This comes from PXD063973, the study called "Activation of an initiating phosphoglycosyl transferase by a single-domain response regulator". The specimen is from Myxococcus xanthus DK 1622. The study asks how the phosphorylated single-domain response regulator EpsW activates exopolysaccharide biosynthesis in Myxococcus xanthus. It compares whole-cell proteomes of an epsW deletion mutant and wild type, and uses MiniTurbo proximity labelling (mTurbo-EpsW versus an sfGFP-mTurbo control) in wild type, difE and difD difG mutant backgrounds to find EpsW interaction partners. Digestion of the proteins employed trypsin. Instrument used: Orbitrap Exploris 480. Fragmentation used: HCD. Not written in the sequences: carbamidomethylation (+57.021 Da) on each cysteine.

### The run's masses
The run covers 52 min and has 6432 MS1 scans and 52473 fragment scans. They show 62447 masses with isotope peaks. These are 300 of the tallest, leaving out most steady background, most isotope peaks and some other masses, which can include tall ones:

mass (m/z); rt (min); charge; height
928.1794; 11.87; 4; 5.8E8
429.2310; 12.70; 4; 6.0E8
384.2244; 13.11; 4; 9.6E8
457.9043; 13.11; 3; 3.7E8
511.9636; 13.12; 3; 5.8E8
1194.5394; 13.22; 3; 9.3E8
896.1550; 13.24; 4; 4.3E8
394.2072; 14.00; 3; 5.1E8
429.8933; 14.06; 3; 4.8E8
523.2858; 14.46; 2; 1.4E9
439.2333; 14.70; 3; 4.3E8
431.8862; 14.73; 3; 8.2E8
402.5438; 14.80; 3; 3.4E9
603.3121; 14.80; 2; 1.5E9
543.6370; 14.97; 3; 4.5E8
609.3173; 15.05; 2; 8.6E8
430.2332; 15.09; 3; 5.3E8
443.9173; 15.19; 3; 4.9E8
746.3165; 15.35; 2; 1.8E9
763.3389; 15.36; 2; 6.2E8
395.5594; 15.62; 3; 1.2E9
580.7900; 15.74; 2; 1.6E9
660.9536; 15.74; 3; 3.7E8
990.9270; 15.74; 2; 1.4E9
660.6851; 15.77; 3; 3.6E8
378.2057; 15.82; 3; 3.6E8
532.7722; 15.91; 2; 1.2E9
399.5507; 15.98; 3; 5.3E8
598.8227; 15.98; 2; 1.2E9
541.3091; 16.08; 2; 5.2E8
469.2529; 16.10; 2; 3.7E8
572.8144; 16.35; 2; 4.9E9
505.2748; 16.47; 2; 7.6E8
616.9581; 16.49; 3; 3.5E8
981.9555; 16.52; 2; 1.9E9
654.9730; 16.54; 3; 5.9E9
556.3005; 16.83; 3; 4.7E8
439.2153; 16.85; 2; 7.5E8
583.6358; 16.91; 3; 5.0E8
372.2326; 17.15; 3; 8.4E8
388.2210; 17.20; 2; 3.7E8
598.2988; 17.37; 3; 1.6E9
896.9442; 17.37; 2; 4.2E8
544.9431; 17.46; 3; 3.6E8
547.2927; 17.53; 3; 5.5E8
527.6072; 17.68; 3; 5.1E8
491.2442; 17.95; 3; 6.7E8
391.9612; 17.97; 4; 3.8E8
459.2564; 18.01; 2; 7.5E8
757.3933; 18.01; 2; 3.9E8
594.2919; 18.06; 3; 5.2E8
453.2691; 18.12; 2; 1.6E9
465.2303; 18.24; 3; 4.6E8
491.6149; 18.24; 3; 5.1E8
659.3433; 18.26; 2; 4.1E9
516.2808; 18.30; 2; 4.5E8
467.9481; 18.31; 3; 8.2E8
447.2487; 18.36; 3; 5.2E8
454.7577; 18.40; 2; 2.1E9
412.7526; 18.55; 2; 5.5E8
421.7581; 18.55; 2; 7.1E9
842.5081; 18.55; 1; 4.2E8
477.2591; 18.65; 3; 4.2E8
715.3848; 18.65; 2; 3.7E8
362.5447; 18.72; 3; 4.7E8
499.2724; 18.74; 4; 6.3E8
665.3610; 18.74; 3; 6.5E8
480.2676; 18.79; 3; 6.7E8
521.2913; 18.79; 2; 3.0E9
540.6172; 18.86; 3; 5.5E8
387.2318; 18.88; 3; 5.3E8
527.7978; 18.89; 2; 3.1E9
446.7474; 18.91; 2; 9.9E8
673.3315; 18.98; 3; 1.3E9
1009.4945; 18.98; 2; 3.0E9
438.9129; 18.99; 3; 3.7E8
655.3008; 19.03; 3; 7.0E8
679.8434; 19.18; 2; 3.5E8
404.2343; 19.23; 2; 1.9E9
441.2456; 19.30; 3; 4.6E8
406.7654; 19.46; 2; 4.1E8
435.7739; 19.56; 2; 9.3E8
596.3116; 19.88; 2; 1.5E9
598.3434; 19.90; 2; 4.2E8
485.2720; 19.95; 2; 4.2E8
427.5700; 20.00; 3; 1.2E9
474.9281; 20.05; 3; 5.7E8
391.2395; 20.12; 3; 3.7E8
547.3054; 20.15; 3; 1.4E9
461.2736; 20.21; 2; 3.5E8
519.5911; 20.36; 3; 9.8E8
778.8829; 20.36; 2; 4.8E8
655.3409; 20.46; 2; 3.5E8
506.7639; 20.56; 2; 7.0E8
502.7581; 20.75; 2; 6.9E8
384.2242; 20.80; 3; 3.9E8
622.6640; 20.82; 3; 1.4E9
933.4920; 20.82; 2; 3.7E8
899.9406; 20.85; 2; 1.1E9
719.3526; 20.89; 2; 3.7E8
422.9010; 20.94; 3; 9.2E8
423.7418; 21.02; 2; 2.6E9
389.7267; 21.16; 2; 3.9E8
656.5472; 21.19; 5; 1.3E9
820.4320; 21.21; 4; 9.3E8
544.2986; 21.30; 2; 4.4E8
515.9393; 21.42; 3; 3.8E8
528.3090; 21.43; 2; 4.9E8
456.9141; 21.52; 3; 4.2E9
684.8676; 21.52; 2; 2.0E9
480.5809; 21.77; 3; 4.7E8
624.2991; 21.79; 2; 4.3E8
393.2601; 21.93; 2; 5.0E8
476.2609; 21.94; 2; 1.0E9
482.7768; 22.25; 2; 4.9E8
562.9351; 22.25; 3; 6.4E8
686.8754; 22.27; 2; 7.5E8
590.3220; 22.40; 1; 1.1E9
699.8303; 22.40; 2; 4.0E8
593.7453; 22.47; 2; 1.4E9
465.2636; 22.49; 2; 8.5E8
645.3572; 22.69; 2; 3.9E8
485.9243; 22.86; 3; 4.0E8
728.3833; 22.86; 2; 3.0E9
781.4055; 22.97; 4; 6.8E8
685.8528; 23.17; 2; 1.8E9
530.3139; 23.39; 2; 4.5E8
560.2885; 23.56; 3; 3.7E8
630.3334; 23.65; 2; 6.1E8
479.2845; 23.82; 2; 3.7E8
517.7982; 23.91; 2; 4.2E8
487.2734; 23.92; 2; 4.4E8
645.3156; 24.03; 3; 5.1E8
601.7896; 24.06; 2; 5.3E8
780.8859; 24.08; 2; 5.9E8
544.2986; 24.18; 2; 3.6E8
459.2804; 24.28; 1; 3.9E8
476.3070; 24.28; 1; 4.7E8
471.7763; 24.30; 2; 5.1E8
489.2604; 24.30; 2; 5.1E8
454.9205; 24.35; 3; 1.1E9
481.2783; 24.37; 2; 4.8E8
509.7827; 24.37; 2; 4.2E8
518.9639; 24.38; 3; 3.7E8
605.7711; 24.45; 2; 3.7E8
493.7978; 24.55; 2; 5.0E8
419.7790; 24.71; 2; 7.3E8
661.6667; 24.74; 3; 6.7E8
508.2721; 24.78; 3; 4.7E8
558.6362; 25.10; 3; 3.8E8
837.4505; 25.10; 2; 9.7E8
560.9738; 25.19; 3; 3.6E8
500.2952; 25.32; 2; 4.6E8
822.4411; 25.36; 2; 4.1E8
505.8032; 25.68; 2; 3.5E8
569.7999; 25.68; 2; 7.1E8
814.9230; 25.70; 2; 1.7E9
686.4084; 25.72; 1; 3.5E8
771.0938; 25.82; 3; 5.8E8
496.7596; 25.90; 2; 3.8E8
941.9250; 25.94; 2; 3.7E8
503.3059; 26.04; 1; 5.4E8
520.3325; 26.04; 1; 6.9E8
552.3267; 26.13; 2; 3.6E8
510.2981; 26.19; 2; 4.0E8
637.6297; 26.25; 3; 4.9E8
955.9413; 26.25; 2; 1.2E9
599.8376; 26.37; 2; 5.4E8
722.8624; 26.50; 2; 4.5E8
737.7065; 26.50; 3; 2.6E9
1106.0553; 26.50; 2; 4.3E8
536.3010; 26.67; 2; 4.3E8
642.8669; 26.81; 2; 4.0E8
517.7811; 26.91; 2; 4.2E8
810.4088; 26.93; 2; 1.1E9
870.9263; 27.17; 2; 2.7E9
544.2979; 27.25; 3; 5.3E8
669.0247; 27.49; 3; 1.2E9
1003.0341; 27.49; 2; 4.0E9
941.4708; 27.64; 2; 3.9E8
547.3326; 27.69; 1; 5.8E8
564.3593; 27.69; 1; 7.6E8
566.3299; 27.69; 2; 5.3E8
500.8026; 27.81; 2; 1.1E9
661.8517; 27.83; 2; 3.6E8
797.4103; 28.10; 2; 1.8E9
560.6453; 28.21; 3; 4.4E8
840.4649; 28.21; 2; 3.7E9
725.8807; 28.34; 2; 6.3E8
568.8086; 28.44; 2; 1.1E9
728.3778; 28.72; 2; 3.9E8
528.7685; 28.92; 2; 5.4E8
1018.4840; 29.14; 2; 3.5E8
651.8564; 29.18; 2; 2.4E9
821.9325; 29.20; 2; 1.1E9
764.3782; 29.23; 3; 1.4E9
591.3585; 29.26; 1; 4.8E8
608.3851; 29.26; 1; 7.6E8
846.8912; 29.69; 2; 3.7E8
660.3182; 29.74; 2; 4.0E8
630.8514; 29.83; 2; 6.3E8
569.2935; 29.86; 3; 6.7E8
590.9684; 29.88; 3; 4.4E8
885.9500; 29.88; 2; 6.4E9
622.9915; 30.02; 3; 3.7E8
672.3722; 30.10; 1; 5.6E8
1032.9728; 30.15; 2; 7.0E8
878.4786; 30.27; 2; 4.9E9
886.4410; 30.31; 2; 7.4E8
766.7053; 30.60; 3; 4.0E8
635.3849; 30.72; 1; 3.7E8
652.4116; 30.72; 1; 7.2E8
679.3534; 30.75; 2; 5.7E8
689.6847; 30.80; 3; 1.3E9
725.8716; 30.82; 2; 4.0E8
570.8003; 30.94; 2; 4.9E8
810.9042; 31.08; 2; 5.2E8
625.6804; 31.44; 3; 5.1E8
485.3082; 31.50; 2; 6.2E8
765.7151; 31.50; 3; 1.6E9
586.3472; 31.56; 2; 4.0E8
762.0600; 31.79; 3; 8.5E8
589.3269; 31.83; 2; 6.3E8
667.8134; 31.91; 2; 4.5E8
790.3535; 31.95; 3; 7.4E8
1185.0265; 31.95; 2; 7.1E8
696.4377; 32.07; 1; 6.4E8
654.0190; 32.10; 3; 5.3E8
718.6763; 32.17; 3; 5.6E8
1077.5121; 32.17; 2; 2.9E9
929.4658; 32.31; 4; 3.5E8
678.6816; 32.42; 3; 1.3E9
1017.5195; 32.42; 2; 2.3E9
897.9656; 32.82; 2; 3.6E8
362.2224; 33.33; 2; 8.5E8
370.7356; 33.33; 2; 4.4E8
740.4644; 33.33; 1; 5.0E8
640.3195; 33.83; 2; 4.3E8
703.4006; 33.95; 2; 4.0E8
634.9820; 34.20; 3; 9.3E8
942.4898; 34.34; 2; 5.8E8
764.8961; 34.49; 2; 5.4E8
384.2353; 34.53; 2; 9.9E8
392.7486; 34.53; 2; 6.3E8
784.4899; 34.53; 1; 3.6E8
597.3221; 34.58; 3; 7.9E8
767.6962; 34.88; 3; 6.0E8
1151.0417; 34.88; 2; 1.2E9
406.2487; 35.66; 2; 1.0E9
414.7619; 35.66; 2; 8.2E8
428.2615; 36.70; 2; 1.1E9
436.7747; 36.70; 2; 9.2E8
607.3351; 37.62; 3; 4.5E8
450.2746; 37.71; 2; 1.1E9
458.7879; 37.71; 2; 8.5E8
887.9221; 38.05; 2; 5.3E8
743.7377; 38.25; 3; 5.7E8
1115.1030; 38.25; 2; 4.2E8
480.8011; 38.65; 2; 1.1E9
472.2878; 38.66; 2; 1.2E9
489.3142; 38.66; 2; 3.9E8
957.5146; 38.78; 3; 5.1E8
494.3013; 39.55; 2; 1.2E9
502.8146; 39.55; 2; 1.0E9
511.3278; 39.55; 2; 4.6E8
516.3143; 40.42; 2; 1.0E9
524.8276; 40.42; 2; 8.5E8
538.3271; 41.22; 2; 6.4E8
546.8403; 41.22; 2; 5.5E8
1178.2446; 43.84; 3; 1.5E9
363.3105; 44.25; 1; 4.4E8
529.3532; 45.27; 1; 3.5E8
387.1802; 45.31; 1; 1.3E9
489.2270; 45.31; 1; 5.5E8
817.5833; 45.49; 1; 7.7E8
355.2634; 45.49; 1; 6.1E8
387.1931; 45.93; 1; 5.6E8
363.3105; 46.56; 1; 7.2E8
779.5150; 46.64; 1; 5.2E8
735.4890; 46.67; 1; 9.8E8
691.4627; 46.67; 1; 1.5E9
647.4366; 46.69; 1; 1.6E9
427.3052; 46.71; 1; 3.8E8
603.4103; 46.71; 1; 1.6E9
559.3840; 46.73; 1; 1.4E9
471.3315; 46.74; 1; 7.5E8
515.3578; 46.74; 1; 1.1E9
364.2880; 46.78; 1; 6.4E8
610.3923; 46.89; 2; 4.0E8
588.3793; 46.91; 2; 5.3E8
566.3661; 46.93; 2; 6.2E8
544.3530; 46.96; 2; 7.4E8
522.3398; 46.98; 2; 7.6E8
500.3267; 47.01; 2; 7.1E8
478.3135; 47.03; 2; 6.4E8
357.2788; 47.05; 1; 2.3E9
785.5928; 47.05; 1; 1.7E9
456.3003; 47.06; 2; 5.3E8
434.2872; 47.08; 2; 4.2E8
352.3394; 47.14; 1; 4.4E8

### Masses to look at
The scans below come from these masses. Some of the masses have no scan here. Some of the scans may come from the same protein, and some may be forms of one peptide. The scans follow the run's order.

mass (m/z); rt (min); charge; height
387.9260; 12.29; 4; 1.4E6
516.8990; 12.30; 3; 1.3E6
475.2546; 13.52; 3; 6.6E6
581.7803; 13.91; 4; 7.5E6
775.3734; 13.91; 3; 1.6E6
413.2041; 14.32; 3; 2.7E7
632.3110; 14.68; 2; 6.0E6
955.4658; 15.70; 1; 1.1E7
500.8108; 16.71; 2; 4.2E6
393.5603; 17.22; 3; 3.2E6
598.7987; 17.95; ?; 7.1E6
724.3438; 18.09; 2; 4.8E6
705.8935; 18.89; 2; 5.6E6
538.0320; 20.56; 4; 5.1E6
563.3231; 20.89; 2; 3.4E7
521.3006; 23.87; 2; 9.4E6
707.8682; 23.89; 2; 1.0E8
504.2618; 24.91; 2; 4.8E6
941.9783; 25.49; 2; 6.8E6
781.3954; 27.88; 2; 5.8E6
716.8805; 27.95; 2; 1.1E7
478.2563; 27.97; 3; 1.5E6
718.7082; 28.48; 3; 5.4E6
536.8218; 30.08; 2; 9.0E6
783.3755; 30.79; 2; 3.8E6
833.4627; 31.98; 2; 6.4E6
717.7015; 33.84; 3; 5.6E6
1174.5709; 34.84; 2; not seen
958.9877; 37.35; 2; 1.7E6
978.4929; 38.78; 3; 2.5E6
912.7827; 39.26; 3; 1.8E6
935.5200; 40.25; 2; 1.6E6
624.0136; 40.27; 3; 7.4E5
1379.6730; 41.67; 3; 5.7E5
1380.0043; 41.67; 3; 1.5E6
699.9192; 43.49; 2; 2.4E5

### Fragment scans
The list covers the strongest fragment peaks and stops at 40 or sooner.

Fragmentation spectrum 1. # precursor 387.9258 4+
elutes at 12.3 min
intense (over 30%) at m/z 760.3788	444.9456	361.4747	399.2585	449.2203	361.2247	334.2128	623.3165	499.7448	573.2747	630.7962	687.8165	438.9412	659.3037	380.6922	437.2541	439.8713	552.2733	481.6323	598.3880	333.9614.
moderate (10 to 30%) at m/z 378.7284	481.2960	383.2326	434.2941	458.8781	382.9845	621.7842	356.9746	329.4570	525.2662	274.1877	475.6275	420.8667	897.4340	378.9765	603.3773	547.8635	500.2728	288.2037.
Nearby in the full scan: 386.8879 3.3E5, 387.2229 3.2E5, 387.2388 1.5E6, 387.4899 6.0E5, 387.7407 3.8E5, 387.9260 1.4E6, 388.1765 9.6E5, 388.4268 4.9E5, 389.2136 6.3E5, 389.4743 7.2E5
Candidates, best first: {"SSGGDFTHHADYVR": 0.99}
Peak identities: y2+ (274.1877); y3+ (437.2541); y4+ (552.2733); y5+ (623.3165); y6+ (760.3788); y6++ (380.6922); y7+ (897.4340); y7++ (449.2203); y8++ (499.7448); y9++ (573.2747); y10++ (630.7962); y10+++ (420.8667); y11++ (659.3037); y11+++ (439.8713); y12++ (687.8165); y12+++ (458.8781); y10-H2O++ (621.7842)

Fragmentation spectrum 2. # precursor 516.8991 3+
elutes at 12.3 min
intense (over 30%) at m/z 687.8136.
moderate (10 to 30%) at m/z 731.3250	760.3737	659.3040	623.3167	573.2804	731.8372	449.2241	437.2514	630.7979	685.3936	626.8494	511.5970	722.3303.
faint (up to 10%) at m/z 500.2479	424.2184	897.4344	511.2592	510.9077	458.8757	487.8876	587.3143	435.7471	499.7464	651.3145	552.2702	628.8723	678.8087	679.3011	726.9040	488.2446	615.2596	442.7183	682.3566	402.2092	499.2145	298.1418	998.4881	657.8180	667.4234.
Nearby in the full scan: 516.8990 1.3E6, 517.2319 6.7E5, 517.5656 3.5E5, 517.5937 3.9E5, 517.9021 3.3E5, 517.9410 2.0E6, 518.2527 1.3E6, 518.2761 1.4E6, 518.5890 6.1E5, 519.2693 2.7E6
The same neutral mass as scan 1, at another charge and at about the same time. Recurring here: that scan's y7+, y7++, y8++, y9++, y10++, y11++, y12++ and y12+++.
Candidates, best first: {"SSGGDFTHHADYVR": 0.99}
Peak identities: y3+ (437.2514); y4+ (552.2702); y5+ (623.3167); y6+ (760.3737); y7+ (897.4344); y7++ (449.2241); y8+ (998.4881); y8++ (499.7464); y9++ (573.2804); y10++ (630.7979); y11++ (659.3040); y12++ (687.8136); y12+++ (458.8757); y13++ (731.3250); y13+++ (487.8876); b10++ (499.2145); y12-H2O++ (678.8087); y12-NH3++ (679.3011); y13-H2O++ (722.3303)

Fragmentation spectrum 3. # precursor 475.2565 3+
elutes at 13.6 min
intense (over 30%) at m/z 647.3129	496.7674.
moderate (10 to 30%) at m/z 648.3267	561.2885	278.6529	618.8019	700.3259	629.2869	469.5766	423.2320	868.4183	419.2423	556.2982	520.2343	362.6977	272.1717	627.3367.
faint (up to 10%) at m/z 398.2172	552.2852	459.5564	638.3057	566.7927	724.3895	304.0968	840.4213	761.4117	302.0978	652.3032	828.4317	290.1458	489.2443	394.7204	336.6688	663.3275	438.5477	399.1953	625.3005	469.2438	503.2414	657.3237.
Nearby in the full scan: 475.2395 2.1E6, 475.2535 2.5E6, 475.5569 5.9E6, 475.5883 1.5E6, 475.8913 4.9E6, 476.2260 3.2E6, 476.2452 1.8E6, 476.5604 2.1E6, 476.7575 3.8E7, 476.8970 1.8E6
Candidates, best first: {"KYEEILKTEDR": 0.90}
Peak identities: y2+ (290.1458); y4+ (520.2343); y5+ (648.3267); y6+ (761.4117); y9++ (566.7927); b5+ (663.3275); precursor-H2O+++ (469.2438); precursor-NH3+++ (469.5766)
Another precursor seems to contribute: LERDDAPAHFPR/3 at m/z 475.24, with y2+ (272.1717); y4+ (556.2982); y5+ (627.3367); b5+ (629.2869); b6+ (700.3259); y6+ (724.3895)

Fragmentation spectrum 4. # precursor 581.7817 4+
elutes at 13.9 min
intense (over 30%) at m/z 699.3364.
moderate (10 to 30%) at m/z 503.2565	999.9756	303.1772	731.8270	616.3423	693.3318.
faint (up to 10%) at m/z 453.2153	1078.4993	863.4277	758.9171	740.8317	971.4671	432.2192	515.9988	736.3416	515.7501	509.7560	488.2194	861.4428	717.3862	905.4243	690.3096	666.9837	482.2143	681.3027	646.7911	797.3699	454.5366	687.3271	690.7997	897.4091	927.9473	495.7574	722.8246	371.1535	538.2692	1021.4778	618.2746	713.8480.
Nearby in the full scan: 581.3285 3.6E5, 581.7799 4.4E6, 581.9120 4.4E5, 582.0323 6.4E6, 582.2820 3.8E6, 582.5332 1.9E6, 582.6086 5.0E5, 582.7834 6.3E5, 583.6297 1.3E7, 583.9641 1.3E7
Candidates, best first: {"VEPGSEGSRPHIGCGSTLAEQR": 0.99}
Peak identities: y2+ (303.1772); y3+ (432.2192); y4+ (503.2565); y5+ (616.3423); y6+ (717.3862); y8+ (861.4428); y9+ (1021.4778); y10+ (1078.4993); y16++ (863.4277); y17++ (927.9473); y18++ (971.4671); y19++ (999.9756); y19+++ (666.9837); y20+++ (699.3364); internal EPGS (371.1535)

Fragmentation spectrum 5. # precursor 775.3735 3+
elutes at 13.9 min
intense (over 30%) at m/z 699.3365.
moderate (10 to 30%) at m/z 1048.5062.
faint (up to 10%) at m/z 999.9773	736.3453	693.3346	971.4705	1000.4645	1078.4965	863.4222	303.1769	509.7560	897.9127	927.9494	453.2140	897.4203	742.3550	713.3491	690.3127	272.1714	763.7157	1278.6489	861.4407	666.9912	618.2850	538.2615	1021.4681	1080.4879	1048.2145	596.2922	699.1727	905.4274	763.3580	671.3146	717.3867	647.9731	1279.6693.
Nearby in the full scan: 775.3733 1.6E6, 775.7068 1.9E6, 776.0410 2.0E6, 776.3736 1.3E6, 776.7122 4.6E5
The same neutral mass as scan 4, in a different charge state and at about the same time. Shared peaks include scan 4's y8+, y9+, y10+, y16++, y17++, y18++, y19++ and y20+++.
Candidates, best first: {"VEPGSEGSRPHIGCGSTLAEQR": 0.99}
Peak identities: y2+ (303.1769); y6+ (717.3867); y8+ (861.4407); y9+ (1021.4681); y10+ (1078.4965); y11++ (596.2922); y13++ (713.3491); y16++ (863.4222); y17++ (927.9494); y18++ (971.4705); y19++ (999.9773); y20++ (1048.5062); y20+++ (699.3365); y21+++ (742.3550)

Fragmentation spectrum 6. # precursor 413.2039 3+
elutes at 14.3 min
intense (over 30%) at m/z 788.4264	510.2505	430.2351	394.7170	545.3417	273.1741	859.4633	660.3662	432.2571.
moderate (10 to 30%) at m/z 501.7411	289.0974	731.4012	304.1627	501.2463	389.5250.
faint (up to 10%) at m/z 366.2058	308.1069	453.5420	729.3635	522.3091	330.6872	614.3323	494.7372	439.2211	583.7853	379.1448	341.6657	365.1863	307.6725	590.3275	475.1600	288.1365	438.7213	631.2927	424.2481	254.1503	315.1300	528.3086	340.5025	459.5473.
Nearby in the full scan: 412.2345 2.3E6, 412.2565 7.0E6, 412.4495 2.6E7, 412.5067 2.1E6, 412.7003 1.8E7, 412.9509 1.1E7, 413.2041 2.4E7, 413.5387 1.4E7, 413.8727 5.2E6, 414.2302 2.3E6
Candidates, best first: {"AFCAGADLKER": 0.99}
Peak identities: y2+ (304.1627); y3+ (432.2571); y4+ (545.3417); y4++ (273.1741); y5+ (660.3662); y5++ (330.6872); y6+ (731.4012); y6++ (366.2058); y7+ (788.4264); y7++ (394.7170); y8+ (859.4633); y8++ (430.2351); y9++ (510.2505); y9+++ (340.5025); y10++ (583.7853); y10+++ (389.5250); b3+ (379.1448); y4-NH3+ (528.3086); y9-H2O++ (501.2463); y9-NH3++ (501.7411); internal CAG (289.0974); internal FC (308.1069); internal AGAD (315.1300)

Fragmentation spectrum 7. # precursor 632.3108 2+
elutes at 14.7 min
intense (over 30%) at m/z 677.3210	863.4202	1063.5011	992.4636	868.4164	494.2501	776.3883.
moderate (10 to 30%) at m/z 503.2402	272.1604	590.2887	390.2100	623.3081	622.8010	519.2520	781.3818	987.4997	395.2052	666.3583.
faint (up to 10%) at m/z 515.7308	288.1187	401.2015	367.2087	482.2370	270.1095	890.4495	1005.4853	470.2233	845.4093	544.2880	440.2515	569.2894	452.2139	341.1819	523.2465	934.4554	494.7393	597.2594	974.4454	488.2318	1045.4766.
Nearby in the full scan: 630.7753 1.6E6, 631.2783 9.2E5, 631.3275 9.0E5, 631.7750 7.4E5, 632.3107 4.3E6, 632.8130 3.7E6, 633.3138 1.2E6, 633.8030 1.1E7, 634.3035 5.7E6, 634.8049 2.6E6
Candidates, best first: {"SLAESVSAEGTGR": 0.99}
Peak identities: y4+ (390.2100); y5+ (519.2520); y6+ (590.2887); y7+ (677.3210); y8+ (776.3883); y9+ (863.4202); y10+ (992.4636); y11+ (1063.5011); b3+ (272.1604); b4+ (401.2015); b5+ (488.2318); y9-H2O+ (845.4093); y10-H2O+ (974.4454); y11-H2O++ (523.2465); b5-H2O+ (470.2233); b6-H2O+ (569.2894); precursor-H2O++ (623.3081); internal AES-H2O (270.1095); internal AES (288.1187)

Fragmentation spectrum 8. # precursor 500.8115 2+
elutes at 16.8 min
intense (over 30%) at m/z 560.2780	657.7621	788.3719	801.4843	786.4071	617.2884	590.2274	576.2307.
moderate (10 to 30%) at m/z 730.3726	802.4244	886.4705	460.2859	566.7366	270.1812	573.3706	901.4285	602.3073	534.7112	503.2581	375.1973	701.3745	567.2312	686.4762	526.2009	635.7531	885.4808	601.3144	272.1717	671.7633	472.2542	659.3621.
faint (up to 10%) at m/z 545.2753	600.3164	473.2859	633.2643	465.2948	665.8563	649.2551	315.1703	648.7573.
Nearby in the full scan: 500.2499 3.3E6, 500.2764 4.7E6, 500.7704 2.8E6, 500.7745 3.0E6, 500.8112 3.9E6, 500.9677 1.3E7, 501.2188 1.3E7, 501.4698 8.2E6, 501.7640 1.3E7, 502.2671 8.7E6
Candidates, best first: {"AKDLILTAR": 0.90}
Peak identities: y4+ (460.2859); y5+ (573.3706); y7+ (801.4843); y8++ (465.2948); b3+ (315.1703)

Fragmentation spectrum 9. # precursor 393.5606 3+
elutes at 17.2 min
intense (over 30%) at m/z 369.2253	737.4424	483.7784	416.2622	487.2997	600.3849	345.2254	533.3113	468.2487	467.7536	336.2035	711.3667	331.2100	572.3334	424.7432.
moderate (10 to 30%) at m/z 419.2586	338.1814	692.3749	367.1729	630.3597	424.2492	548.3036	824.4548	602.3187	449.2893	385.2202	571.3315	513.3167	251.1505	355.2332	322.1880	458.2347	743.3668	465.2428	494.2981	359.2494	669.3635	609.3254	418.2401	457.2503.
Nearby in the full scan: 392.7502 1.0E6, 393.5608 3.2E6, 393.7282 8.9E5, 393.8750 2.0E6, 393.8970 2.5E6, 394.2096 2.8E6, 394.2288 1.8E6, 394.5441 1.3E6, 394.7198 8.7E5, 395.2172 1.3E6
Candidates, best first: {"VHVLQDAALGR": 0.99}
Peak identities: y3+ (345.2254); y4+ (416.2622); y5+ (487.2997); b3+ (336.2035); b4+ (449.2893); b6+ (692.3749); b6-NH3++ (338.1814)

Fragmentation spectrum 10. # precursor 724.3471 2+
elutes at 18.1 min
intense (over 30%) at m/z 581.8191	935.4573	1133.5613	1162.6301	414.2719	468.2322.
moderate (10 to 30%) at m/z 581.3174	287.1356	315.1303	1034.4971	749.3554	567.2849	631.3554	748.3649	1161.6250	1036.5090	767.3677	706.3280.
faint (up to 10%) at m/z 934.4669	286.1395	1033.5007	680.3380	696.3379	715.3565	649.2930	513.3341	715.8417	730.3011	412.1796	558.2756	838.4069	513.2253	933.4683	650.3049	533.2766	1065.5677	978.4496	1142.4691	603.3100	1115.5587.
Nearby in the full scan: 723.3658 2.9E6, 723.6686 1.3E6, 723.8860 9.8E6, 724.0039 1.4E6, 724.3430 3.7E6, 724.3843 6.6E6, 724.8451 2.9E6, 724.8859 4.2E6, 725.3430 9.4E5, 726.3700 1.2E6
Candidates, best first: {"AGDAPTPASFTQER": 0.99}
Peak identities: y4+ (533.2766); y5+ (680.3380); y6+ (767.3677); y7+ (838.4069); y8+ (935.4573); y8++ (468.2322); y9+ (1036.5090); y10+ (1133.5613); y10++ (567.2849); b4+ (315.1303); b5+ (412.1796); b6+ (513.2253); y2-NH3+ (287.1356); y6-H2O+ (749.3554); y10-H2O+ (1115.5587); y10-H2O++ (558.2756); precursor-NH3++ (715.8417)

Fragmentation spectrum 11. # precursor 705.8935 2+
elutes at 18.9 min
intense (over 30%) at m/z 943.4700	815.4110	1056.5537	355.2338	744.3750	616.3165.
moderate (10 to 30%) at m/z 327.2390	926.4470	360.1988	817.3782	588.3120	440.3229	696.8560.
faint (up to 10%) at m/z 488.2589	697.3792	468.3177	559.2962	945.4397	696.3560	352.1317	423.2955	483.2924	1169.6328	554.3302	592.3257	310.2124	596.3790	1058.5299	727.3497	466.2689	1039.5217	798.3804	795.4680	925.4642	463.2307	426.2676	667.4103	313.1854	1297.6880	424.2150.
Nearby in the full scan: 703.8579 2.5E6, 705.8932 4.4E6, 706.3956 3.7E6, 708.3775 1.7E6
Candidates, best first: {"IGALLQAQGAQGQR": 0.99}
Peak identities: y3+ (360.1988); y4+ (488.2589); y5+ (559.2962); y6+ (616.3165); y7+ (744.3750); y8+ (815.4110); y9+ (943.4700); y10+ (1056.5537); y11+ (1169.6328); y13+ (1297.6880); b4+ (355.2338); b5+ (468.3177); b6+ (596.3790); b7+ (667.4103); b8+ (795.4680); y7-NH3+ (727.3497); y8-NH3+ (798.3804); y9-NH3+ (926.4470); y10-NH3+ (1039.5217); a4+ (327.2390); a5+ (440.3229); precursor-NH3++ (697.3792); internal LQA (313.1854); internal ALLQ (426.2676)

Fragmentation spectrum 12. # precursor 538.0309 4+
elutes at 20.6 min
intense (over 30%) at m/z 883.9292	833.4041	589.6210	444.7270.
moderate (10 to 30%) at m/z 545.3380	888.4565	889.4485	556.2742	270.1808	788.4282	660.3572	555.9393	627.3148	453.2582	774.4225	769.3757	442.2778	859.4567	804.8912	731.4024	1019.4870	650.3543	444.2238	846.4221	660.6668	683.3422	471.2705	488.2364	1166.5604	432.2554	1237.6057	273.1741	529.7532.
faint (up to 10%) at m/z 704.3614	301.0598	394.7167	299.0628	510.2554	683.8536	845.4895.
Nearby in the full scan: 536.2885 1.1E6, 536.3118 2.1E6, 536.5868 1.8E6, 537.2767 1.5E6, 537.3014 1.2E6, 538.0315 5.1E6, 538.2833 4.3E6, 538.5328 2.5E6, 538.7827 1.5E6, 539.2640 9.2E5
Against scan 6, the neutral mass is about 911.50 Da heavier. The peaks in common include that scan's y4+, y4++, y5+, y6+, y7+, y7++, y8+ and y9++.
Candidates, best first: {"AVVITGAGDKAFCAGADLKER": 0.99}
Peak identities: y3+ (432.2554); y4+ (545.3380); y4++ (273.1741); y5+ (660.3572); y6+ (731.4024); y7+ (788.4282); y7++ (394.7167); y8+ (859.4567); y9+ (1019.4870); y9++ (510.2554); y10+ (1166.5604); y11+ (1237.6057); y12++ (683.3422); y14++ (769.3757); y15++ (804.8912); y16++ (833.4041); y16+++ (555.9393); y17++ (883.9292); y17+++ (589.6210); y18+++ (627.3148); b3+ (270.1808); y16+++ 13C (556.2742)

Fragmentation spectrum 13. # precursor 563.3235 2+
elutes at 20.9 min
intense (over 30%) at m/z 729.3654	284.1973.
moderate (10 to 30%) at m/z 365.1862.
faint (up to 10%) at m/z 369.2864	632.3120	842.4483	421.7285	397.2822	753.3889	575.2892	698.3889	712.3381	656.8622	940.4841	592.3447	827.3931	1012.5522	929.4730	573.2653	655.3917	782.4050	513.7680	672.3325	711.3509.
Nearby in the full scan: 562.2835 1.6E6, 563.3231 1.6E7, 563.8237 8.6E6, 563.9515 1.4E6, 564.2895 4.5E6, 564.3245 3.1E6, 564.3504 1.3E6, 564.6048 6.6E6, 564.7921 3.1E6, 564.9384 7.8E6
Candidates, best first: {"LGIIPGGGGTQR": 0.90}
Peak identities: y6+ (575.2892); y7+ (632.3120); y8+ (729.3654); y8++ (365.1862); y9+ (842.4483); y9++ (421.7285); y11+ (1012.5522); b3+ (284.1973); b4+ (397.2822); y8-H2O+ (711.3509); y8-NH3+ (712.3381); a4+ (369.2864)

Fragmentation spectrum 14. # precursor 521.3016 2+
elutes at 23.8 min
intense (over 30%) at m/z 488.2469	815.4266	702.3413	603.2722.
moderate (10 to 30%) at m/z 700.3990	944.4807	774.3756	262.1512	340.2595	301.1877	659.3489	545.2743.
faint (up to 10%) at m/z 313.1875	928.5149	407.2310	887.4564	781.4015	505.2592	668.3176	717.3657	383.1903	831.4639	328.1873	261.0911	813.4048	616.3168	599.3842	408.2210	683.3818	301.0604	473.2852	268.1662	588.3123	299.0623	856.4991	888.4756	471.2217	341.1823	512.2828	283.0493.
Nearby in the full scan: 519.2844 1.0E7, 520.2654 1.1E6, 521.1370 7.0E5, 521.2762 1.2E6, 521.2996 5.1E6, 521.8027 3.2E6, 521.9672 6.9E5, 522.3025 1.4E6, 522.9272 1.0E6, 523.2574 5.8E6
Candidates, best first: {"LLIVDPESR": 0.99}
Peak identities: y2+ (262.1512); y4+ (488.2469); y5+ (603.2722); y6+ (702.3413); y7+ (815.4266); y7++ (408.2210); y8+ (928.5149); b3+ (340.2595); y4-NH3+ (471.2217); internal IVD (328.1873)

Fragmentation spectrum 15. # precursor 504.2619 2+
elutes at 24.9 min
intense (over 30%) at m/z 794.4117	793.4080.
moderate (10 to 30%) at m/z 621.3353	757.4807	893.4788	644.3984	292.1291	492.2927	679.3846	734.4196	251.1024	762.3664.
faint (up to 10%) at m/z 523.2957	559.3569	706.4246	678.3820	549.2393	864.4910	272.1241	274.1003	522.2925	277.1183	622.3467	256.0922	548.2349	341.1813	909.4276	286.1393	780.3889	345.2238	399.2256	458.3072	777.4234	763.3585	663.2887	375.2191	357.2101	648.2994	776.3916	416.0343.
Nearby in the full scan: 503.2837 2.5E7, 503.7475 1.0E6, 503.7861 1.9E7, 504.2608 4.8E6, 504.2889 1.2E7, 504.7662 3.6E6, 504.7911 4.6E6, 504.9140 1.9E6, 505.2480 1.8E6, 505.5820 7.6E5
Candidates, best first: {"N[+0.9840]GTLEFLGR": 0.75, "something else": 0.25}
Peak identities: y3+ (345.2238); y4+ (492.2927); y5+ (621.3353); y6+ (734.4196); b3+ (274.1003); b3-H2O+ (256.0922)

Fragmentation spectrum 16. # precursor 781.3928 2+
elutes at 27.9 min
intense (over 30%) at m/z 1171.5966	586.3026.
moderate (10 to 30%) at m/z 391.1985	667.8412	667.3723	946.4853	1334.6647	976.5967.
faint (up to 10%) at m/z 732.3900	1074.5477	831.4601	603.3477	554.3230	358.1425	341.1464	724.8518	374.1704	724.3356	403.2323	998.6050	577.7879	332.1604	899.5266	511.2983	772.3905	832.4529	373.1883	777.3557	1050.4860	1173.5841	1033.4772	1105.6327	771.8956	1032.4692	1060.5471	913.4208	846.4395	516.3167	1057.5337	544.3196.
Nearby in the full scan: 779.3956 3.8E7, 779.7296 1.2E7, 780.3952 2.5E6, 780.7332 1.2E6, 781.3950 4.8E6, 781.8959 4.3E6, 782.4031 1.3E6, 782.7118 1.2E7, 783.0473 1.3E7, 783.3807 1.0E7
Candidates, best first: {"NLYPQDVESIVER": 0.99}
Peak identities: y3+ (403.2323); y4+ (516.3167); y5+ (603.3477); y6+ (732.3900); y7+ (831.4601); y8+ (946.4853); y9+ (1074.5477); y10+ (1171.5966); y10++ (586.3026); y11+ (1334.6647); y11++ (667.8412); b3+ (391.1985); y10-NH3++ (577.7879); b3-H2O+ (373.1883); b3-NH3+ (374.1704); precursor-H2O++ (772.3905); internal PQD (341.1464)

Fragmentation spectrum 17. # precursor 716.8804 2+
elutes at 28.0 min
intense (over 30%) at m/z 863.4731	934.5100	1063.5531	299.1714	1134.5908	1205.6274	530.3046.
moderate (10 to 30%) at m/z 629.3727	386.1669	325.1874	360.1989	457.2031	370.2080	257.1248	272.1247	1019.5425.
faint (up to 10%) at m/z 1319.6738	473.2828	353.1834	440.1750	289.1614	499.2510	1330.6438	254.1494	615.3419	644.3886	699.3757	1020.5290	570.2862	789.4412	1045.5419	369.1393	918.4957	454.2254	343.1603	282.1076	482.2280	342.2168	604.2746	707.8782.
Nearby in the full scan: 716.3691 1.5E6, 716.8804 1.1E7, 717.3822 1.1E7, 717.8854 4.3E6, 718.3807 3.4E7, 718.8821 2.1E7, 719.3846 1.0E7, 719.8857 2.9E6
Candidates, best first: {"INAAEAFSVGLANR": 0.99}
Peak identities: y2+ (289.1614); y3+ (360.1989); y4+ (473.2828); y5+ (530.3046); y6+ (629.3727); y8+ (863.4731); y9+ (934.5100); y10+ (1063.5531); y11+ (1134.5908); y12+ (1205.6274); y13+ (1319.6738); b3+ (299.1714); b4+ (370.2080); b5+ (499.2510); b6+ (570.2862); y7-NH3+ (699.3757); y10-H2O+ (1045.5419); b4-NH3+ (353.1834); b5-NH3+ (482.2280); precursor-H2O++ (707.8782); internal NAA (257.1248); internal AAE (272.1247); internal AAEA (343.1603); internal NAAE (386.1669)

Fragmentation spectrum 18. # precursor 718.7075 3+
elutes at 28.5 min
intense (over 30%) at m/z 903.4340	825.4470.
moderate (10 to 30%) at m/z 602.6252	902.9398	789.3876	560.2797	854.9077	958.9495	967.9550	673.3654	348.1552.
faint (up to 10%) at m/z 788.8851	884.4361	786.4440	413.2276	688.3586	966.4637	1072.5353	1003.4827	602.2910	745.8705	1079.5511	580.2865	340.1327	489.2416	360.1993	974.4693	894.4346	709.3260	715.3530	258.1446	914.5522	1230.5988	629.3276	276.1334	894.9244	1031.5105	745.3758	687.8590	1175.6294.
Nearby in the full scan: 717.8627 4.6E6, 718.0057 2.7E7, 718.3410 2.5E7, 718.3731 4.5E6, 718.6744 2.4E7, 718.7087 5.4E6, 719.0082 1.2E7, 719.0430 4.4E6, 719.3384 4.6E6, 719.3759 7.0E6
Candidates, best first: {"KPEDSVDIFQAVPVGAEAGPK": 0.90}
Peak identities: y7+ (629.3276); y9+ (825.4470); y9++ (413.2276); b8+ (884.4361); b9+ (1031.5105); b10++ (580.2865); b11+ (1230.5988)
Another precursor seems to contribute: FAEPMSDAEMEKLLAEQGR/3 at m/z 718.01, with b3+ (348.1552); y3+ (360.1993); y4+ (489.2416); y5+ (560.2797); y6+ (673.3654); y7+ (786.4440)

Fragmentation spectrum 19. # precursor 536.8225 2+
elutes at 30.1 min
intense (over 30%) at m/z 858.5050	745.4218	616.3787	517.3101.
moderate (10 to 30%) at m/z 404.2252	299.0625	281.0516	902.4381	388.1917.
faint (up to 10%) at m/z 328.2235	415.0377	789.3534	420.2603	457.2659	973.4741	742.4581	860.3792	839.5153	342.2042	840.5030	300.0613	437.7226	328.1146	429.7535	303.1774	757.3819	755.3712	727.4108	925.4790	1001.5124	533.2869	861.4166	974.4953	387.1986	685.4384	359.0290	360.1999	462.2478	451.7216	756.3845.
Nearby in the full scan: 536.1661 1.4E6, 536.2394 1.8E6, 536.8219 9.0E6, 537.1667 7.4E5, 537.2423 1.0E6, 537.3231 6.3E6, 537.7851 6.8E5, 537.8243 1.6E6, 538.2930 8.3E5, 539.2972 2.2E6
Candidates, best first: {"TLLEVLTQR": 0.99}
Peak identities: y2+ (303.1774); y3+ (404.2252); y4+ (517.3101); y5+ (616.3787); y6+ (745.4218); y7+ (858.5050); y7++ (429.7535); b3+ (328.2235); b4+ (457.2659); y3-NH3+ (387.1986); y6-H2O+ (727.4108); internal LEV (342.2042)

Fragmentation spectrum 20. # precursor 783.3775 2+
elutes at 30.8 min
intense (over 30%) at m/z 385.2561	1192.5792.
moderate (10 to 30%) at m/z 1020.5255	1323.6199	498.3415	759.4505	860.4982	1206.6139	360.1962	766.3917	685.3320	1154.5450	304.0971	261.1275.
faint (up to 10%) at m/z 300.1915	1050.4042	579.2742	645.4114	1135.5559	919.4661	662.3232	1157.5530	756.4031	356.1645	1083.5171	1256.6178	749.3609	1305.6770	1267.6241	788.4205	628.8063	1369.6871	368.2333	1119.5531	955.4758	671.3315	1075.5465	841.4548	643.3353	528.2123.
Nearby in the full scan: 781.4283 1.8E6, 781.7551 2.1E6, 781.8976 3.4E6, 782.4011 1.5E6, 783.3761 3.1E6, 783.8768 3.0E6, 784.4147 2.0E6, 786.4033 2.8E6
Candidates, best first: {"ELMGDCTNFIPLR": 0.99}
Peak identities: y3+ (385.2561); y4+ (498.3415); y5+ (645.4114); y6+ (759.4505); y7+ (860.4982); y8+ (1020.5255); y9+ (1135.5559); y10+ (1192.5792); y11+ (1323.6199); y3-NH3+ (368.2333); b3-H2O+ (356.1645); b5-H2O+ (528.2123); b9-H2O+ (1050.4042); internal MGD (304.0971)

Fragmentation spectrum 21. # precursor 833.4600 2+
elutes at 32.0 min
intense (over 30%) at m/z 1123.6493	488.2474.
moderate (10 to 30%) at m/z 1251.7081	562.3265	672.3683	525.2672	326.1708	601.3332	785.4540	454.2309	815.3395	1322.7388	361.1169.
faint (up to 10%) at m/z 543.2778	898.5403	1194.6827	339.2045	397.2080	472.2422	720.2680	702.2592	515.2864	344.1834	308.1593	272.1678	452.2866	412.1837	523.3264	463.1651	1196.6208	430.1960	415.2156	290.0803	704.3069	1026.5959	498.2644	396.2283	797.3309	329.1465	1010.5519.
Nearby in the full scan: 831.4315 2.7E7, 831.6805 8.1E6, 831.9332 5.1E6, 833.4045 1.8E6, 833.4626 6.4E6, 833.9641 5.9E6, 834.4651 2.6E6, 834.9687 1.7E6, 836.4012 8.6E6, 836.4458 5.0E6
Candidates, best first: {"ETLAGAPQLLALPTDR": 0.99}
Peak identities: y4+ (488.2474); y5+ (601.3332); y6+ (672.3683); y7+ (785.4540); y8+ (898.5403); y9+ (1026.5959); y10+ (1123.6493); y10++ (562.3265); y11+ (1194.6827); y12+ (1251.7081); y13+ (1322.7388); b3+ (344.1834); b4+ (415.2156); b5+ (472.2422); b6+ (543.2778); b3-H2O+ (326.1708); b4-H2O+ (397.2080); b5-H2O+ (454.2309); b6-H2O+ (525.2672); a6+ (515.2864); internal PQL (339.2045); internal PQLL (452.2866); internal PQLLA (523.3264)

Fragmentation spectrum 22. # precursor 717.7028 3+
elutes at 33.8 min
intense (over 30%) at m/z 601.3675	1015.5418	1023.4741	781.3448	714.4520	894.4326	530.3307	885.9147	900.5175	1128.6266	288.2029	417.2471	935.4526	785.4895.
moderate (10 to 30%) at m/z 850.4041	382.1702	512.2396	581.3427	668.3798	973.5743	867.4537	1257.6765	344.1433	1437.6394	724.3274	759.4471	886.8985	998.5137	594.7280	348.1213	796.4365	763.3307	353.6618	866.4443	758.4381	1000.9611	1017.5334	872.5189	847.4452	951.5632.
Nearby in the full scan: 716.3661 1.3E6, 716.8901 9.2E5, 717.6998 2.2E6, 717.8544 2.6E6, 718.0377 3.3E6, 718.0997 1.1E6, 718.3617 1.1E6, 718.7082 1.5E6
Candidates, best first: {"HAIDEGTGLELDDALALELR": 0.99}
Peak identities: y2+ (288.2029); y3+ (417.2471); y4+ (530.3307); y5+ (601.3675); y6+ (714.4520); y7+ (785.4895); y8+ (900.5175); y9+ (1015.5418); y10+ (1128.6266); y11+ (1257.6765); b7+ (724.3274); b8+ (781.3448); b9+ (894.4326); b10+ (1023.4741); b10++ (512.2396); b14+ (1437.6394); y9-NH3+ (998.5137); b7-H2O++ (353.6618); b8-H2O+ (763.3307); b8-H2O++ (382.1702); internal LDD (344.1433)

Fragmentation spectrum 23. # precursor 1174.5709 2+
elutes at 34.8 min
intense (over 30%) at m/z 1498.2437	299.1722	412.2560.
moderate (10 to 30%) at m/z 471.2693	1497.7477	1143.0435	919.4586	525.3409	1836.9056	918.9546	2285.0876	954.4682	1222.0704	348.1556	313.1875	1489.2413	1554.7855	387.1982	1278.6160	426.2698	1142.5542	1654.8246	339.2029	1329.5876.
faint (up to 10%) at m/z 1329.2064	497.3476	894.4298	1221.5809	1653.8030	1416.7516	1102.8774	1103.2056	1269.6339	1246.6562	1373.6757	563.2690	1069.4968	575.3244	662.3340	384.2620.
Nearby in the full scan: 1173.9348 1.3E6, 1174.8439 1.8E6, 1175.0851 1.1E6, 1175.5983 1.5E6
Candidates, best first: {"EAFYPCYGLAEGTLIVTGEEK with an M+1 precursor": 0.90}
Peak identities: y5+ (563.2690); y6+ (662.3340); y12+ (1246.6562); y14+ (1416.7516); y17+ (1836.9056); y17++ (918.9546); b3+ (348.1556); y17++ 13C (919.4586)

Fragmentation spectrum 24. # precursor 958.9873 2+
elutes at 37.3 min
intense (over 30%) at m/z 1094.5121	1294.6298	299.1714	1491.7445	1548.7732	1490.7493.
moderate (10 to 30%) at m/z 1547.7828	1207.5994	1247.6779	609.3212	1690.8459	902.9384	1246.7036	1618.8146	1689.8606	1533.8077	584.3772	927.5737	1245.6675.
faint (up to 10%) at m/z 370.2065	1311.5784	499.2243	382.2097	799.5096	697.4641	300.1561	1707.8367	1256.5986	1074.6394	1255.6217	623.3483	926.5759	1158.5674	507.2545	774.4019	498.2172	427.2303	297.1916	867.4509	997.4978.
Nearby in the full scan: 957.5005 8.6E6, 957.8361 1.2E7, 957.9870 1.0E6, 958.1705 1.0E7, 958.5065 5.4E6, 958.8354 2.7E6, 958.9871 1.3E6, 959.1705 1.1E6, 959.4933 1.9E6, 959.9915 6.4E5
Candidates, best first: {"VQAAGPVSLPCLDFMGVR": 0.90}
Peak identities: y5+ (609.3212); y9+ (1094.5121); y10+ (1207.5994); y11+ (1294.6298); y13+ (1490.7493); y14+ (1547.7828); y14++ (774.4019); y15+ (1618.8146); y16+ (1689.8606); b3+ (299.1714); b4+ (370.2065); b5+ (427.2303); b7+ (623.3483); b6-NH3+ (507.2545); y13+ 13C (1491.7445); y14+ 13C (1548.7732)

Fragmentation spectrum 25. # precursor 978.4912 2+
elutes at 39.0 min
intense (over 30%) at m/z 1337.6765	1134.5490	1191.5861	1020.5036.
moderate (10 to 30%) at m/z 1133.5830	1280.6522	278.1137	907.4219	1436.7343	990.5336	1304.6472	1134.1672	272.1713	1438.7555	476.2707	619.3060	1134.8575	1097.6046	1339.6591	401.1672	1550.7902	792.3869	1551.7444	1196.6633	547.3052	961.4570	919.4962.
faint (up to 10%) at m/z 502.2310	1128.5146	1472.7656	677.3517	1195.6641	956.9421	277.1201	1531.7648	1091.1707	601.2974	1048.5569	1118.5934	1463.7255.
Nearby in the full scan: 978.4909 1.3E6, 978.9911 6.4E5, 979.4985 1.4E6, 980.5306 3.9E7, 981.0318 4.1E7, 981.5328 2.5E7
Candidates, best first: {"ELYNVGFILDDYELPR": 0.99}
Peak identities: y2+ (272.1713); y5+ (677.3517); y6+ (792.3869); y7+ (907.4219); y8+ (1020.5036); y9+ (1133.5830); y10+ (1280.6522); y11+ (1337.6765); y12+ (1436.7343); y13+ (1550.7902); b5+ (619.3060); b4-H2O+ (502.2310); b5-H2O+ (601.2974); internal YN (278.1137)
Another precursor seems to contribute: IAGLLHLGDASFFEADASQAQMLASIEK/3 at m/z 978.49, with y4+ (476.2707); y5+ (547.3052); y8+ (919.4962); y9+ (990.5336); y10+ (1118.5934)

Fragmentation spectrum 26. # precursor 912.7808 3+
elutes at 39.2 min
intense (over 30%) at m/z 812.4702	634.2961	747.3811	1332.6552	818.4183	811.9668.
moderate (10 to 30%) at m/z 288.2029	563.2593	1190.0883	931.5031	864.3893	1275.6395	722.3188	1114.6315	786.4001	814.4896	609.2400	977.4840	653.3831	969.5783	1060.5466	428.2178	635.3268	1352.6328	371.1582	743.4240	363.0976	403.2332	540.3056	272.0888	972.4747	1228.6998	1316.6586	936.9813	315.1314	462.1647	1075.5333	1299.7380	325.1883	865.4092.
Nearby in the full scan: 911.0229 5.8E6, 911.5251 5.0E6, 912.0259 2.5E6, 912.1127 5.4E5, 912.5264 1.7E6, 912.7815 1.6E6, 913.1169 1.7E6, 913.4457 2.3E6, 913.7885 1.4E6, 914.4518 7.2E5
Candidates, best first: {"SDCVFIAAIN[+0.9840]GAALGGGTELALACDLR": 0.90}
Peak identities: y2+ (288.2029); y3+ (403.2332); y4+ (563.2593); y5+ (634.2961); y6+ (747.3811); y7+ (818.4183); y8+ (931.5031); y9+ (1060.5466); y12+ (1275.6395); y13+ (1332.6552); y19++ (936.9813); b3+ (363.0976); b4+ (462.1647); b5+ (609.2400); b6+ (722.3188); b8+ (864.3893); b9+ (977.4840); internal N[+0.9840]GAA (315.1314)

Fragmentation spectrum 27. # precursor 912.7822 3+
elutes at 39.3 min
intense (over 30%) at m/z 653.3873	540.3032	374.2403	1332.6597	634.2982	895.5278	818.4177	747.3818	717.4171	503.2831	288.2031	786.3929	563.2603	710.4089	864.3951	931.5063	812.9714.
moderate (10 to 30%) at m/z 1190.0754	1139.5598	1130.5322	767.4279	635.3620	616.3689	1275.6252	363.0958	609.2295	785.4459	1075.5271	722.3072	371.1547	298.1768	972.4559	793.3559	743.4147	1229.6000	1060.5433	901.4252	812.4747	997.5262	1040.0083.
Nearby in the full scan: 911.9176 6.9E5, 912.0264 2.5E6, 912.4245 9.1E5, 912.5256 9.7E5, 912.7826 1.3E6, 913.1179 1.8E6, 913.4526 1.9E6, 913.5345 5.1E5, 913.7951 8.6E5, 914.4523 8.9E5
Same precursor as scan 26 and at about the same time. Recurring here: scan 26's y4+, y5+, y6+, y7+, y8+, y9+, y12+ and y13+.
Candidates, best first: {"SDCVFIAAIN[+0.9840]GAALGGGTELALACDLR": 0.85, "something else": 0.15}
Peak identities: y2+ (288.2031); y4+ (563.2603); y5+ (634.2982); y6+ (747.3818); y7+ (818.4177); y8+ (931.5063); y9+ (1060.5433); y12+ (1275.6252); y13+ (1332.6597); b3+ (363.0958); b5+ (609.2295); b7+ (793.3559); b8+ (864.3951)

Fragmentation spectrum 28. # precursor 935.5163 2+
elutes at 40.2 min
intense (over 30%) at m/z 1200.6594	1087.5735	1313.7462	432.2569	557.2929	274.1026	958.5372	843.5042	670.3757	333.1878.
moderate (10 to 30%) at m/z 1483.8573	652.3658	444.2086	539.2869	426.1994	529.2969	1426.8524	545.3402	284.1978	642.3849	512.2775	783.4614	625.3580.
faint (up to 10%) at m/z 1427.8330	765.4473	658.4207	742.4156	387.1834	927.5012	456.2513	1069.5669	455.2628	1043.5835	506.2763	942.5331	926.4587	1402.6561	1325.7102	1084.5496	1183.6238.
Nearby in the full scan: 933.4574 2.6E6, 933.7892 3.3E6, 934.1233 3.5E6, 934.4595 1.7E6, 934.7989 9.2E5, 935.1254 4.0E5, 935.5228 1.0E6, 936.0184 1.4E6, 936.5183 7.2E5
Candidates, best first: {"TGDLGLLLEDGQLIVTGR": 0.99}
Peak identities: y3+ (333.1878); y4+ (432.2569); y5+ (545.3402); y6+ (658.4207); y8+ (843.5042); y9+ (958.5372); y10+ (1087.5735); y11+ (1200.6594); y12+ (1313.7462); y14+ (1483.8573); b3+ (274.1026); b4+ (387.1834); b5+ (444.2086); b6+ (557.2929); b7+ (670.3757); b8+ (783.4614); b11+ (1084.5496); y10-H2O+ (1069.5669); y11-NH3+ (1183.6238); b5-H2O+ (426.1994); b6-H2O+ (539.2869); b7-H2O+ (652.3658); b8-H2O+ (765.4473); a6+ (529.2969); a7+ (642.3849); internal LGL (284.1978)

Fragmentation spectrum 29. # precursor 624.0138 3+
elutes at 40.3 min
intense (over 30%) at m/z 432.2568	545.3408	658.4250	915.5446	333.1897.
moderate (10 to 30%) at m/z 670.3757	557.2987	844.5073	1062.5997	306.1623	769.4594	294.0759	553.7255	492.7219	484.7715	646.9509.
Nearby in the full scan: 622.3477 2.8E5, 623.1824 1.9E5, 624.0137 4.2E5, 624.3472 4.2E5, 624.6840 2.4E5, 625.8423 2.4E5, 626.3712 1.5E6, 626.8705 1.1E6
The same neutral mass as scan 28, at another charge and at about the same time. The peaks in common include scan 28's b6+, b7+, y3+, y4+, y5+ and y6+.
Candidates, best first: {"TGDLGLLLEDGQLIVTGR": 0.90}
Peak identities: y3+ (333.1897); y4+ (432.2568); y5+ (545.3408); y6+ (658.4250); b6+ (557.2987); b7+ (670.3757); y7-NH3+ (769.4594)

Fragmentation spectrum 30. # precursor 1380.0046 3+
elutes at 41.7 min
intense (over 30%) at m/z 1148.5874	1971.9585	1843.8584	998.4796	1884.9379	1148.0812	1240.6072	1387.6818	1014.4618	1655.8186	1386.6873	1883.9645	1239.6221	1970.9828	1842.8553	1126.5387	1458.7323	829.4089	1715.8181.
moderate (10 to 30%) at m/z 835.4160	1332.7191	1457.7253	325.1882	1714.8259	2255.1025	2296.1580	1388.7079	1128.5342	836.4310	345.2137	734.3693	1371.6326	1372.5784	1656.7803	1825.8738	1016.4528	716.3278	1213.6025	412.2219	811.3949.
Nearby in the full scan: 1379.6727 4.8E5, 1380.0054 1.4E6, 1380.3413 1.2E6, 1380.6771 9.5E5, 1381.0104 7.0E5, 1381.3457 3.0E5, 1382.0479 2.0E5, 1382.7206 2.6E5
Candidates, best first: {"WLATDELPAGGESSWIEPQVSPDTLAFLQYTSGSTGTPK with an M+1 precursor": 0.90}
Peak identities: y3+ (345.2137); y8+ (734.3693); y9+ (835.4160); y10+ (998.4796); y11+ (1126.5387); y12+ (1239.6221); y13+ (1386.6873); y14+ (1457.7253); y16++ (836.4310); y19+ (1970.9828); y22++ (1148.0812); b6+ (716.3278); b7+ (829.4089); b17+ (1842.8553); b7-H2O+ (811.3949); internal PQV (325.1882); internal PQVS (412.2219); y22++ 13C (1148.5874); y13+ 13C (1387.6818); y14+ 13C (1458.7323); b17+ 13C (1843.8584)

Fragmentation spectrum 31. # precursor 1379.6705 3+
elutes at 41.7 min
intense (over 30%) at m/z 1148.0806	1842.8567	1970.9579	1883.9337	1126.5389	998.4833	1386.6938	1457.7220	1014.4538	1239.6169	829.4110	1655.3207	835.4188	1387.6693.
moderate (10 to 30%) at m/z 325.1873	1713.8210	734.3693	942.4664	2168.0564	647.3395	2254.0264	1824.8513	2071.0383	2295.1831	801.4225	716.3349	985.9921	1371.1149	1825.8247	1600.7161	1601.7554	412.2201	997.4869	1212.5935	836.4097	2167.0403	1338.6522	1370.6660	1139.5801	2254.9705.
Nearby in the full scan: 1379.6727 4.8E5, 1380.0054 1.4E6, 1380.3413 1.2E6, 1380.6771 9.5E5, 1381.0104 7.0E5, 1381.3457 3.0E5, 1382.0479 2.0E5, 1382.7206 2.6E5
Candidates, best first: {"WLATDELPAGGESSWIEPQVSPDTLAFLQYTSGSTGTPK": 0.90}
Peak identities: y7+ (647.3395); y8+ (734.3693); y9+ (835.4188); y10+ (998.4833); y11+ (1126.5389); y12+ (1239.6169); y13+ (1386.6938); y14+ (1457.7220); y18+ (1883.9337); y18++ (942.4664); y19+ (1970.9579); y19++ (985.9921); y22+ (2295.1831); y22++ (1148.0806); y23++ (1212.5935); b6+ (716.3349); b7+ (829.4110); b9+ (997.4869); b15+ (1600.7161); b16+ (1713.8210); b17+ (1842.8567); b20+ (2167.0403); b21+ (2254.0264); y22-NH3++ (1139.5801); b17-H2O+ (1824.8513); internal PQV (325.1873); internal PQVS (412.2201); b20+ 13C (2168.0564)

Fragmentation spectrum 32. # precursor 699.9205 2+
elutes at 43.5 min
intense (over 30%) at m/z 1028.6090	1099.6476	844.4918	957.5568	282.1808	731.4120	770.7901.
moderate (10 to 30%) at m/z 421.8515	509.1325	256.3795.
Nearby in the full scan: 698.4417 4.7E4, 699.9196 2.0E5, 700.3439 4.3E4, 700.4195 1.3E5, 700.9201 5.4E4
Candidates, best first: {"VSIAALLQDLSLR": 0.90}
Peak identities: y6+ (731.4120); y7+ (844.4918); y8+ (957.5568); y9+ (1028.6090); y10+ (1099.6476); b3-H2O+ (282.1808)

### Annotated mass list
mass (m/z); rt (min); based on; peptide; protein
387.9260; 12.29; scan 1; SSGGDFTHHADYVR; Sigma-54 dependent transcriptional regulator, Fis family (Q1D2C7)
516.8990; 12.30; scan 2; SSGGDFTHHADYVR; Sigma-54 dependent transcriptional regulator, Fis family (Q1D2C7)
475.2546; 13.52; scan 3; KYEEILKTEDR; Enoyl-CoA hydratase (A0A7Y4HFJ1)
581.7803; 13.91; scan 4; VEPGSEGSRPHIGCGSTLAEQR; Non-ribosomal peptide synthetase/polyketide synthase (Q1D5W2)
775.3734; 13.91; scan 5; VEPGSEGSRPHIGCGSTLAEQR; Non-ribosomal peptide synthetase/polyketide synthase (Q1D5W2)
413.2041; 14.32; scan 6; AFCAGADLKER; Enoyl-CoA hydratase (A0A7Y4HFJ1)
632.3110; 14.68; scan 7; SLAESVSAEGTGR; Non-ribosomal peptide synthetase/polyketide synthase (Q1D5W2)
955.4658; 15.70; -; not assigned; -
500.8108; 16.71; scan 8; AKDLILTAR; Enoyl-CoA hydratase (A0A7Y4HFJ1)
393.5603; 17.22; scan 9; VHVLQDAALGR; Non-ribosomal peptide synthetase/polyketide synthase (Q1D5W2)
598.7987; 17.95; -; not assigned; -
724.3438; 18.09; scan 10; AGDAPTPASFTQER; Non-ribosomal peptide synthetase/polyketide synthase (Q1D5W2)
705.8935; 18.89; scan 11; IGALLQAQGAQGQR; Non-ribosomal peptide synthetase/polyketide synthase (Q1D5W2)
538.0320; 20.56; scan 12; AVVITGAGDKAFCAGADLKER; Enoyl-CoA hydratase (A0A7Y4HFJ1)
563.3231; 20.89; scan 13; LGIIPGGGGTQR; Enoyl-CoA hydratase (A0A7Y4HFJ1)
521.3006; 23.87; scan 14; LLIVDPESR; Non-ribosomal peptide synthetase/polyketide synthase (Q1D5W2)
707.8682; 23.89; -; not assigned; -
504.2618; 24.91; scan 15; N[+0.9840]GTLEFLGR (uncertain); a variant or close relative of Non-ribosomal peptide synthetase/polyketide synthase (Q1D5W2), if the peptide is right
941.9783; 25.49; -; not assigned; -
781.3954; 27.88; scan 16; NLYPQDVESIVER; Non-ribosomal peptide synthetase/polyketide synthase (Q1D5W2)
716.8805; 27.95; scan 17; INAAEAFSVGLANR; Enoyl-CoA hydratase (A0A7Y4HFJ1)
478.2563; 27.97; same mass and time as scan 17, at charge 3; INAAEAFSVGLANR; Enoyl-CoA hydratase (A0A7Y4HFJ1)
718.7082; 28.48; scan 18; KPEDSVDIFQAVPVGAEAGPK; Non-ribosomal peptide synthetase/polyketide synthase (Q1D5W2)
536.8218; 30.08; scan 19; TLLEVLTQR; Non-ribosomal peptide synthetase/polyketide synthase (Q1D5W2)
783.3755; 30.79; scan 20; ELMGDCTNFIPLR; Non-ribosomal peptide synthetase/polyketide synthase (Q1D5W2)
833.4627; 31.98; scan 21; ETLAGAPQLLALPTDR; Non-ribosomal peptide synthetase/polyketide synthase (Q1D5W2)
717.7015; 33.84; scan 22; HAIDEGTGLELDDALALELR; Enoyl-CoA hydratase (A0A7Y4HFJ1)
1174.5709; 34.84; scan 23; EAFYPCYGLAEGTLIVTGEEK with an M+1 precursor; Non-ribosomal peptide synthetase/polyketide synthase (Q1D5W2)
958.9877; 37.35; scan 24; VQAAGPVSLPCLDFMGVR; Non-ribosomal peptide synthetase/polyketide synthase (Q1D5W2)
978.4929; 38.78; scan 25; ELYNVGFILDDYELPR; Non-ribosomal peptide synthetase/polyketide synthase (Q1D5W2)
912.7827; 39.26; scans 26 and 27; SDCVFIAAIN[+0.9840]GAALGGGTELALACDLR; Enoyl-CoA hydratase (A0A7Y4HFJ1)
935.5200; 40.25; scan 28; TGDLGLLLEDGQLIVTGR; Non-ribosomal peptide synthetase/polyketide synthase (Q1D5W2)
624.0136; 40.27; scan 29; TGDLGLLLEDGQLIVTGR; Non-ribosomal peptide synthetase/polyketide synthase (Q1D5W2)
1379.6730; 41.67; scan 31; WLATDELPAGGESSWIEPQVSPDTLAFLQYTSGSTGTPK; Non-ribosomal peptide synthetase/polyketide synthase (Q1D5W2)
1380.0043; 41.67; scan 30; WLATDELPAGGESSWIEPQVSPDTLAFLQYTSGSTGTPK with an M+1 precursor; Non-ribosomal peptide synthetase/polyketide synthase (Q1D5W2)
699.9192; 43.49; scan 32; VSIAALLQDLSLR; Non-ribosomal peptide synthetase/polyketide synthase (Q1D5W2)

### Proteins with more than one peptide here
- Scans 3, 6, 8, 12, 13, 17, 22, 26 and 27: 8 peptides of Enoyl-CoA hydratase (HNV28_13080, A0A7Y4HFJ1). These scans cover residues 49-69, 94-120, 135-146, 156-164, 166-179 and 210-240 of its 258 residues.
- Scans 4, 5, 7, 9, 10, 11, 14, 16, 18, 19, 20, 21, 23, 24, 25, 28, 29, 30, 31 and 32: 17 peptides of Non-ribosomal peptide synthetase/polyketide synthase (MXAN_3779, Q1D5W2). These scans cover residues 7-15, 51-64, 144-182, 320-340, 346-356, 362-392, 417-437, 441-458, 469-481, 658-683, 693-706, 766-783, 893-908, 981-993 and 1040-1055 of its 14274 residues. Scan 15 may belong here too.